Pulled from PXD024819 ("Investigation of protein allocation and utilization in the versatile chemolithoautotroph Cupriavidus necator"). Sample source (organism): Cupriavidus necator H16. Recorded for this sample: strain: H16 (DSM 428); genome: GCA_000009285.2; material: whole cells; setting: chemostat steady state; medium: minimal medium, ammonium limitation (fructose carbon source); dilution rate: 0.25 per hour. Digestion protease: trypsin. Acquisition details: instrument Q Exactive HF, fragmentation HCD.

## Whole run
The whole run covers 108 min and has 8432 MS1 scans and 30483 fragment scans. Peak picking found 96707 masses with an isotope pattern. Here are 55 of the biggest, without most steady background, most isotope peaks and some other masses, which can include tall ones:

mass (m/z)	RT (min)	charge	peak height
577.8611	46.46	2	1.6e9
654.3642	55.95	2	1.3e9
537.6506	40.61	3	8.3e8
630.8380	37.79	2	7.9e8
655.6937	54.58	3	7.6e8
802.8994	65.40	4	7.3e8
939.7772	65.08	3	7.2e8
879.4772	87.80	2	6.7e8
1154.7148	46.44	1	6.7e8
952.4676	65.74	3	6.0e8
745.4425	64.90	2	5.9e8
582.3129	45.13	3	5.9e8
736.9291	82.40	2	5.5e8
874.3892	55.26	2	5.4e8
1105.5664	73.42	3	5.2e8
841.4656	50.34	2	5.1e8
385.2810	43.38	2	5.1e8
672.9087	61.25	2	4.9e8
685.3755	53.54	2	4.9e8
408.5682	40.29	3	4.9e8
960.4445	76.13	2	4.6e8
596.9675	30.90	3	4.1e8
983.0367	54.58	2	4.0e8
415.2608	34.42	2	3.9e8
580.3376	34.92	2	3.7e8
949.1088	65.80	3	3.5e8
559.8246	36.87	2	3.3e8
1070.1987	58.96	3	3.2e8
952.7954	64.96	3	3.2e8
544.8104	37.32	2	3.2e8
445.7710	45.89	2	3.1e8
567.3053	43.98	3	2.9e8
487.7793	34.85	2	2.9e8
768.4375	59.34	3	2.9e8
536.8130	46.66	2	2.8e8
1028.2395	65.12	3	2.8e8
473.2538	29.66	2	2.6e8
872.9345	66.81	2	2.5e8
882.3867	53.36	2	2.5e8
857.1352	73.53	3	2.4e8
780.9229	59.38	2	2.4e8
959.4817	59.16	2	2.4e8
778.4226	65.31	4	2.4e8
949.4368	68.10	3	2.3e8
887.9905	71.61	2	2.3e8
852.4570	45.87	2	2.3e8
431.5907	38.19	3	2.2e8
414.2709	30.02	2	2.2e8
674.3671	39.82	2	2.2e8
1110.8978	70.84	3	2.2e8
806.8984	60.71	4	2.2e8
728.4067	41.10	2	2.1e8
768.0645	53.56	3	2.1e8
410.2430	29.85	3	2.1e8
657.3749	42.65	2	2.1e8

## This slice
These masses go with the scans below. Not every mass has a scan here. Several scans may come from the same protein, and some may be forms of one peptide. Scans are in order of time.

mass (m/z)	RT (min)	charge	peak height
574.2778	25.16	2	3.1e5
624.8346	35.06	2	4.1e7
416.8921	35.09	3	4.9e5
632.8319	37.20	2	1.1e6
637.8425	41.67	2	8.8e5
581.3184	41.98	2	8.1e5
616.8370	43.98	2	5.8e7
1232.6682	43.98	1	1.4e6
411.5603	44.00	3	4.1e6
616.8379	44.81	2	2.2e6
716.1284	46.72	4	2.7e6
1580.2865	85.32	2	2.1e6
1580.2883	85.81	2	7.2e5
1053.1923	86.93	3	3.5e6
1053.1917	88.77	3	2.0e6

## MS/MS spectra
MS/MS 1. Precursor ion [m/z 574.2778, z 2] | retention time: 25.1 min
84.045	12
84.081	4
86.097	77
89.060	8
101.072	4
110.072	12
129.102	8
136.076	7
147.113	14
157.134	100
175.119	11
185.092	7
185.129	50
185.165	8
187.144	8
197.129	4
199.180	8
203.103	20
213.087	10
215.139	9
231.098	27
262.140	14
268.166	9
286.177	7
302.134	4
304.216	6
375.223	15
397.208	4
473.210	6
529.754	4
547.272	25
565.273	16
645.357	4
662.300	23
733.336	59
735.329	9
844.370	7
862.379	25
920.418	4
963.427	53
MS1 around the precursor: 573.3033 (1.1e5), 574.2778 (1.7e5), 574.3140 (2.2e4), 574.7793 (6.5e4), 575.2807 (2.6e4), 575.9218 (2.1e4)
Matches: {"ALTEADGDLDK": "near certain, 99%"}
Source protein: Elongation factor Ts (tsf, Q0KA17)
Peak annotations: 147.113 y1 +K, 262.140 y2 +D, 375.223 y3 +L, 547.272 y5 +GD, 662.300 y6 +D, 733.336 y7 +A, 862.379 y8 +E, 963.427 y9 +T, 185.129 b2 +AL, 286.177 b3 +T, 129.102 y1-18, 844.370 y8-18, 473.210 y9-18(2+), 529.754 y10-18(2+), 268.166 b3-18, 397.208 b4-18, 157.134 a2, 565.273 parent-18(2+), 187.144 int LT-28, 197.129 int LT-18, 203.103 int TE-28, 213.087 int TE-18, 215.139 int LT, 231.098 int TE, 302.134 int TEA, 84.045 immonium E-18, 84.081 immonium K-17, 86.097 immonium L/I

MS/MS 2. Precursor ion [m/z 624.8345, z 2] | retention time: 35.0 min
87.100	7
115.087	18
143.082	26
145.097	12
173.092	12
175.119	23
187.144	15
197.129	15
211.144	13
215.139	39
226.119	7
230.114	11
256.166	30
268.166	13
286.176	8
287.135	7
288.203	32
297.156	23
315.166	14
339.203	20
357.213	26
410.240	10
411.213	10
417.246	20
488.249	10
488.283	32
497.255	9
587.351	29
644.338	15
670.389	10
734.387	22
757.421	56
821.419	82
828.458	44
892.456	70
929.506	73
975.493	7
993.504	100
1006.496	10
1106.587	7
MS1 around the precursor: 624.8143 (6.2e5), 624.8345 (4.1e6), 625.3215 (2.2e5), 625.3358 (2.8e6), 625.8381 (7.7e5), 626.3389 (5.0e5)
Matches: {"AAITASM[+15.9949]VAELR": "near certain, 99%"}
Source protein: Elongation factor Ts (tsf, Q0KA17)
Peak annotations: 175.119 y1 +R, 288.203 y2 +L, 417.246 y3 +E, 488.283 y4 +A, 587.351 y5 +V, 734.387 y6 +M[+15.9949], 821.419 y7 +S, 411.213 y7(2+), 892.456 y8 +A, 993.504 y9 +T, 497.255 y9(2+), 1106.587 y10 +I, 143.082 b2 +AA, 256.166 b3 +I, 357.213 b4 +T, 670.389 y6-64, 757.421 y7-64, 828.458 y8-64, 929.506 y9-64, 975.493 y9-18, 488.249 y9-18(2+), 339.203 b4-18, 410.240 b5-18, 115.087 a2, 145.097 int TA-28, 173.092 int TA, 187.144 int IT-28, 197.129 int IT-18, 215.139 int IT, 268.166 int AIT-18, 286.176 int AIT

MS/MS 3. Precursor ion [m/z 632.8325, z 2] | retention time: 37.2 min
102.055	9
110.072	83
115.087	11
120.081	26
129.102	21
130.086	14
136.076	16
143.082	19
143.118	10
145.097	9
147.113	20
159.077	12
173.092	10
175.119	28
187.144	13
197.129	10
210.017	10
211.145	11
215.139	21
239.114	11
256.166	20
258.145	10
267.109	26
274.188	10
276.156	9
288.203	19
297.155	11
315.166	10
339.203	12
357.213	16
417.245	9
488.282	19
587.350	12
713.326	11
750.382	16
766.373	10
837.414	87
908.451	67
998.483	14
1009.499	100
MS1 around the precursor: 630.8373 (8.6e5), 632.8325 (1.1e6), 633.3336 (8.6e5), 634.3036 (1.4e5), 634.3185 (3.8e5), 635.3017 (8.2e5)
Compared with scan 2, this peptide measures about 16.00 Da heavier. The peaks in common include scan 2's b2, b3, b4, y1, y2, y3, y4 and y5. Shifted by that mass: that scan's y6 to 750.382, y7 to 837.414, y8 to 908.451, y9 to 1009.499.
Matches: {"AAITASM[+31.9898]VAELR": "very likely, 90%"}
Source protein: Elongation factor Ts (tsf, Q0KA17)
Peak annotations: 175.119 y1 +R, 288.203 y2 +L, 417.245 y3 +E, 488.282 y4 +A, 587.350 y5 +V, 750.382 y6 +M[+31.9898], 837.414 y7 +S, 908.451 y8 +A, 1009.499 y9 +T, 143.082 b2 +AA, 256.166 b3 +I, 357.213 b4 +T, 339.203 b4-18, 115.087 a2, 145.097 int TA-28, 159.077 int AS, 173.092 int TA, 187.144 int IT-28, 197.129 int IT-18, 215.139 int IT, 102.055 immonium E

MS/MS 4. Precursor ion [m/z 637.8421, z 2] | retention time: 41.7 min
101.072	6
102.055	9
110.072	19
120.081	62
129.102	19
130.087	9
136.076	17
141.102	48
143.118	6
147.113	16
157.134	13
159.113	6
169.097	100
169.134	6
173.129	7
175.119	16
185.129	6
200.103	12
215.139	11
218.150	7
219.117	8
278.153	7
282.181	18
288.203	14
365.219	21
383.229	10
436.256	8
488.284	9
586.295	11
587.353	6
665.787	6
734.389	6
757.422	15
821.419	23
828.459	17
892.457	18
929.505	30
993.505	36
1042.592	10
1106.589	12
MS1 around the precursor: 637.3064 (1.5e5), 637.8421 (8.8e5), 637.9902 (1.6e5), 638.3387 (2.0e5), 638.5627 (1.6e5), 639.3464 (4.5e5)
Compared with scan 2, this peptide measures about 26.02 Da heavier. The peaks in common include that scan's y2, y4, y5, y6, y7, y8, y9 and y10. Shifted by that mass: scan 2's b2 to 169.097, b3 to 282.181, b4 to 383.229.
Matches: {"[+26.0157]-AAITASM[+15.9949]VAELR": "very likely, 85%"}
Source protein: Elongation factor Ts (tsf, Q0KA17)
Peak annotations: 175.119 y1 +R, 288.203 y2 +L, 488.284 y4 +AE, 587.353 y5 +V, 734.389 y6 +M[+15.9949], 821.419 y7 +S, 892.457 y8 +A, 993.505 y9 +T, 1106.589 y10 +I, 169.097 b2 +[+26.0157]-AA, 282.181 b3 +I, 383.229 b4 +T, 757.422 y7-64, 828.459 y8-64, 929.505 y9-64, 1042.592 y10-64, 365.219 b4-18, 436.256 b5-18, 141.102 a2, 157.134 int AI-28, 185.129 int AI, 215.139 int IT, 102.055 immonium E

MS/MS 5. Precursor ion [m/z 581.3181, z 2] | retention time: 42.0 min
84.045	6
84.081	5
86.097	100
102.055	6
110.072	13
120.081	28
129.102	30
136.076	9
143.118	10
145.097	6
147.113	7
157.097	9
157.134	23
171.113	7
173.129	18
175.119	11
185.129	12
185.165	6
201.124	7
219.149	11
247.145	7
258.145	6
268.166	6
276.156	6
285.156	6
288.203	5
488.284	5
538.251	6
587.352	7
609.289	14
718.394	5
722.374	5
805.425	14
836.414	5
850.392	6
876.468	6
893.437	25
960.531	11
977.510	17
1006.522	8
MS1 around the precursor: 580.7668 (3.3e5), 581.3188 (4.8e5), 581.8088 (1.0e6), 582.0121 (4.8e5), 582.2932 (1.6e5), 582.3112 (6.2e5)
Compared with scan 2, this peptide measures about 87.03 Da lighter. The peaks in common include scan 2's y1, y2, y4 and y5. Moved by the same mass: scan 2's y8 to 805.425 (y7 here).
Matches: {"AITASMVAELR": "near certain, 99%"}
Source protein: Elongation factor Ts (tsf, Q0KA17)
Peak annotations: 175.119 y1 +R, 288.203 y2 +L, 488.284 y4 +AE, 587.352 y5 +V, 718.394 y6 +M, 805.425 y7 +S, 876.468 y8 +A, 977.510 y9 +T, 185.129 b2 +AI, 268.166 b3-18, 157.134 a2, 143.118 int VA-28, 171.113 int VA, 84.045 immonium E-18, 86.097 immonium L/I, 102.055 immonium E

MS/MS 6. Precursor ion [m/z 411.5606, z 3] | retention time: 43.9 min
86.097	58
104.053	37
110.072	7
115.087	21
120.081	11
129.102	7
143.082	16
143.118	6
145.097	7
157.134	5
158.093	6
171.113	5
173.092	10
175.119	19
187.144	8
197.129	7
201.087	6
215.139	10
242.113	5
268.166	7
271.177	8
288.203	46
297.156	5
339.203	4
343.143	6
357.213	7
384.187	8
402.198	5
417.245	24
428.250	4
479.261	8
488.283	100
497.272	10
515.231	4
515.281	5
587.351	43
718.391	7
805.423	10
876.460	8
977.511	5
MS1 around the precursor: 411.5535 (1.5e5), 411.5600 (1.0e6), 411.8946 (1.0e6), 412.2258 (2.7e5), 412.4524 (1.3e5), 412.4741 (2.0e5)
Against scan 2, the neutral mass is about 15.99 Da lighter. Recurring here: that scan's b2, b4, y1, y2, y3, y4 and y5. Moved by the same mass: scan 2's y6 to 718.391, y7 to 805.423, y8 to 876.460, y9 to 977.511.
Matches: {"AAITASMVAELR": "near certain, 99%"}
Source protein: Elongation factor Ts (tsf, Q0KA17)
Peak annotations: 175.119 y1 +R, 288.203 y2 +L, 417.245 y3 +E, 488.283 y4 +A, 587.351 y5 +V, 718.391 y6 +M, 805.423 y7 +S, 876.460 y8 +A, 977.511 y9 +T, 143.082 b2 +AA, 357.213 b4 +IT, 428.250 b5 +A, 515.281 b6 +S, 158.093 y1-17, 271.177 y2-17, 339.203 b4-18, 497.272 b6-18, 115.087 a2, 143.118 int VA-28, 145.097 int TA-28, 171.113 int VA, 173.092 int TA, 187.144 int IT-28, 197.129 int IT-18, 201.087 int AE, 215.139 int IT, 86.097 immonium L/I, 104.053 immonium M

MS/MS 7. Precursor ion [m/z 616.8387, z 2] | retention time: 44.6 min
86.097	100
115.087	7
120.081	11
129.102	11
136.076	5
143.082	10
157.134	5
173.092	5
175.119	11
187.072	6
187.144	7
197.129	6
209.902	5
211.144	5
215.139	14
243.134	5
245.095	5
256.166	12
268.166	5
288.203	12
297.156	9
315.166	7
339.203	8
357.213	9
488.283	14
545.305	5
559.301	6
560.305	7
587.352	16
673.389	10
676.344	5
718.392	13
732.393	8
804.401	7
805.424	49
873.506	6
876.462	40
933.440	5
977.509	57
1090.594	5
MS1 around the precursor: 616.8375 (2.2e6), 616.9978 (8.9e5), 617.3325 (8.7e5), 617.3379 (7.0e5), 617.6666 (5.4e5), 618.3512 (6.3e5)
Same neutral mass as scan 6, in a different charge state. Recurring here: that scan's y1, y2, y4, y5, y6, y7, y8 and y9.
Matches: {"AAITASMVAELR": "near certain, 99%"}
Source protein: Elongation factor Ts (tsf, Q0KA17)
Peak annotations: 175.119 y1 +R, 288.203 y2 +L, 488.283 y4 +AE, 587.352 y5 +V, 718.392 y6 +M, 805.424 y7 +S, 876.462 y8 +A, 977.509 y9 +T, 1090.594 y10 +I, 143.082 b2 +AA, 256.166 b3 +I, 357.213 b4 +T, 339.203 b4-18, 115.087 a2, 173.092 int TA, 187.144 int IT-28, 197.129 int IT-18, 215.139 int IT, 243.134 int EL, 86.097 immonium L/I
Likely also present: FKDEIVPM[+15.9949]TVLAGVADK (3+), giving 560.305 y6, 673.389 y7, 732.393 b6, 873.506 y9

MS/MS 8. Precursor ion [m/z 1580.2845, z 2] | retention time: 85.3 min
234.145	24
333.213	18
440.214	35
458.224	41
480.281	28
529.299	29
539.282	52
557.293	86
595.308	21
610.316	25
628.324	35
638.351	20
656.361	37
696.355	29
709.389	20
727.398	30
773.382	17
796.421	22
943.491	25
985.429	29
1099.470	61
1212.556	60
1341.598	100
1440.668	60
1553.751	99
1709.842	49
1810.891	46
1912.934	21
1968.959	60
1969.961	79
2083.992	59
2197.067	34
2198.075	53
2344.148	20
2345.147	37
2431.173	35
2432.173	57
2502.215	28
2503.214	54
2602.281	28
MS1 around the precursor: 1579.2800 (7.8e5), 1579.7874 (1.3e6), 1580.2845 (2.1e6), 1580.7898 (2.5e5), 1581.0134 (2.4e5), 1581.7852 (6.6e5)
Matches: {"VTAEGVVASFIDGTTGVLVELNC[+57.0215]ETDFVSK as its M+2 isotope": "near certain, 98%"}
Source protein: Elongation factor Ts (tsf, Q0KA17)
Peak annotations: 234.145 y2 +SK, 333.213 y3 +V, 480.281 y4 +F, 595.308 y5 +D, 696.355 y6 +T, 985.429 y8 +C[+57.0215]E, 1099.470 y9 +N, 1212.556 y10 +L, 1341.598 y11 +E, 1440.668 y12 +V, 1553.751 y13 +L, 1709.842 y15 +GV, 1810.891 y16 +T, 1968.959 y18 +GT, 2083.992 y19 +D, 2197.067 y20 +I, 2344.148 y21 +F, 2431.173 y22 +S, 2502.215 y23 +A, 458.224 b5, 557.293 b6 +V, 656.361 b7 +V, 727.398 b8 +A, 440.214 b5-18, 539.282 b6-18, 638.351 b7-18, 709.389 b8-18, 796.421 b9-18, 943.491 b10-18, 529.299 a6, 1969.961 y18 M+1, 2198.075 y20 M+1, 2345.147 y21 M+1, 2432.173 y22 M+1, 2503.214 y23 M+1

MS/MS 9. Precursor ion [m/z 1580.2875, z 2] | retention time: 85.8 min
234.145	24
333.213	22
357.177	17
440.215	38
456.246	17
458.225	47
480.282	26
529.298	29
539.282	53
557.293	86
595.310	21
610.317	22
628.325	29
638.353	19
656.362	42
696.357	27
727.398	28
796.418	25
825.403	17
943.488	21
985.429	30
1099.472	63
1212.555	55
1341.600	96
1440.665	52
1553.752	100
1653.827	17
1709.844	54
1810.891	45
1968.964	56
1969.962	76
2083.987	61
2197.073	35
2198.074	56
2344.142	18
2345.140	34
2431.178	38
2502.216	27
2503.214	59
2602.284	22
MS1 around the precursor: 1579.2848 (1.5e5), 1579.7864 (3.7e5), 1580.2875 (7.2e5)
Matches: {"VTAEGVVASFIDGTTGVLVELNC[+57.0215]ETDFVSK as its M+2 isotope": "near certain, 98%"}
Source protein: Elongation factor Ts (tsf, Q0KA17)
Peak annotations: 234.145 y2 +SK, 333.213 y3 +V, 480.282 y4 +F, 595.310 y5 +D, 696.357 y6 +T, 825.403 y7 +E, 985.429 y8 +C[+57.0215], 1099.472 y9 +N, 1212.555 y10 +L, 1341.600 y11 +E, 1440.665 y12 +V, 1553.752 y13 +L, 1709.844 y15 +GV, 1810.891 y16 +T, 1968.964 y18 +GT, 2083.987 y19 +D, 2197.073 y20 +I, 2344.142 y21 +F, 2431.178 y22 +S, 2502.216 y23 +A, 458.225 b5, 557.293 b6 +V, 656.362 b7 +V, 727.398 b8 +A, 440.215 b5-18, 539.282 b6-18, 638.353 b7-18, 796.418 b9-18, 943.488 b10-18, 529.298 a6, 357.177 int ELN, 456.246 int VELN, 1969.962 y18 M+1, 2198.074 y20 M+1, 2345.140 y21 M+1, 2503.214 y23 M+1

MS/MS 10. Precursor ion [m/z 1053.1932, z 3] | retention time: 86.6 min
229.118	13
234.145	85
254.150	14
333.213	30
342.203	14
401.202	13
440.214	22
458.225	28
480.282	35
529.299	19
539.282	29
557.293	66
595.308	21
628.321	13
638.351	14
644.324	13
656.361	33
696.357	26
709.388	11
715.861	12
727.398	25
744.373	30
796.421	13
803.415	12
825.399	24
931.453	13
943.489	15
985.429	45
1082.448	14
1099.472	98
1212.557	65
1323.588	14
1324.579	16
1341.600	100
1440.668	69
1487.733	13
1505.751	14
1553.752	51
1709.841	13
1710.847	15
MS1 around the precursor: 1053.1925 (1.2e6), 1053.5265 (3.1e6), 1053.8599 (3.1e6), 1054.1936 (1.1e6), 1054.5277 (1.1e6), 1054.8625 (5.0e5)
Matches: {"VTAEGVVASFIDGTTGVLVELNC[+57.0215]ETDFVSK": "near certain, 99%"}
Source protein: Elongation factor Ts (tsf, Q0KA17)
Peak annotations: 234.145 y2 +SK, 333.213 y3 +V, 480.282 y4 +F, 595.308 y5 +D, 696.357 y6 +T, 825.399 y7 +E, 985.429 y8 +C[+57.0215], 1099.472 y9 +N, 1212.557 y10 +L, 1341.600 y11 +E, 1440.668 y12 +V, 1553.752 y13 +L, 1709.841 y15 +GV, 401.202 b4, 458.225 b5 +G, 557.293 b6 +V, 656.361 b7 +V, 727.398 b8 +A, 1505.751 b16, 1082.448 y9-17, 1323.588 y11-18, 1324.579 y11-17, 254.150 b3-18, 440.214 b5-18, 539.282 b6-18, 638.351 b7-18, 709.388 b8-18, 796.421 b9-18, 943.489 b10-18, 1487.733 b16-18, 529.299 a6, 229.118 int ID, 342.203 int LVE, 1710.847 y15 M+1

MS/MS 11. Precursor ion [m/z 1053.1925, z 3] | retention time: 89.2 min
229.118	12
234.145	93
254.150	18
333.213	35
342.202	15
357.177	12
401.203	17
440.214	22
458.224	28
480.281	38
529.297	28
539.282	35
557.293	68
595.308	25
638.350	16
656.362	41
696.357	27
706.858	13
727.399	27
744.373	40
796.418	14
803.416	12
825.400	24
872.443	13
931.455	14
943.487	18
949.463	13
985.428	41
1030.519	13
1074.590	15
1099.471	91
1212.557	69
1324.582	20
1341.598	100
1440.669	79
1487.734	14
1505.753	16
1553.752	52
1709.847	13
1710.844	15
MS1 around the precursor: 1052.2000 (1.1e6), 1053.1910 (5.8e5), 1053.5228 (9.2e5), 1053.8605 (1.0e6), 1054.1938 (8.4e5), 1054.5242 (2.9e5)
Same precursor as scan 10, but 3 min later. Shared peaks include scan 10's y7, y8, y9, y10, y11, y12, y13 and y15.
Matches: {"VTAEGVVASFIDGTTGVLVELNC[+57.0215]ETDFVSK": "near certain, 99%"}
Source protein: Elongation factor Ts (tsf, Q0KA17)
Peak annotations: 234.145 y2 +SK, 333.213 y3 +V, 480.281 y4 +F, 595.308 y5 +D, 696.357 y6 +T, 825.400 y7 +E, 985.428 y8 +C[+57.0215], 1099.471 y9 +N, 1212.557 y10 +L, 1341.598 y11 +E, 1440.669 y12 +V, 1553.752 y13 +L, 1709.847 y15 +GV, 401.203 b4, 458.224 b5 +G, 557.293 b6 +V, 656.362 b7 +V, 727.399 b8 +A, 1074.590 b11 +SFI, 1505.753 b16, 1324.582 y11-17, 254.150 b3-18, 440.214 b5-18, 539.282 b6-18, 638.350 b7-18, 796.418 b9-18, 943.487 b10-18, 1487.734 b16-18, 529.297 a6, 229.118 int ID, 342.202 int LVE, 357.177 int ELN, 1710.844 y15 M+1

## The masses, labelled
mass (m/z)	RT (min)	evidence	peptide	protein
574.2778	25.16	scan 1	ALTEADGDLDK	tsf
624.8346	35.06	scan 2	AAITASM[+15.9949]VAELR	tsf
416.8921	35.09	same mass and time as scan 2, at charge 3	AAITASM[+15.9949]VAELR	tsf
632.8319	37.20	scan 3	AAITASM[+31.9898]VAELR	tsf
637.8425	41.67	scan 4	[+26.0157]-AAITASM[+15.9949]VAELR	tsf
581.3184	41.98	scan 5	AITASMVAELR	tsf
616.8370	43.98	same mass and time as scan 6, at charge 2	AAITASMVAELR	tsf
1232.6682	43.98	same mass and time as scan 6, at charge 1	AAITASMVAELR	tsf
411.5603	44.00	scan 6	AAITASMVAELR	tsf
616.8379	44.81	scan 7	AAITASMVAELR	tsf
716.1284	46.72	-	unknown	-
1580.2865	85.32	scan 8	VTAEGVVASFIDGTTGVLVELNC[+57.0215]ETDFVSK as its M+2 isotope	tsf
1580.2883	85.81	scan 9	VTAEGVVASFIDGTTGVLVELNC[+57.0215]ETDFVSK as its M+2 isotope	tsf
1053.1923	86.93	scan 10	VTAEGVVASFIDGTTGVLVELNC[+57.0215]ETDFVSK	tsf
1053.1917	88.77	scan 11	VTAEGVVASFIDGTTGVLVELNC[+57.0215]ETDFVSK	tsf

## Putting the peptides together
- Scans 1, 2, 3, 4, 5, 6, 7, 8, 9, 10 and 11: 4 peptides of Elongation factor Ts (tsf, Q0KA17). These scans cover residues 2-13, 26-36 and 56-85 of its 292 residues.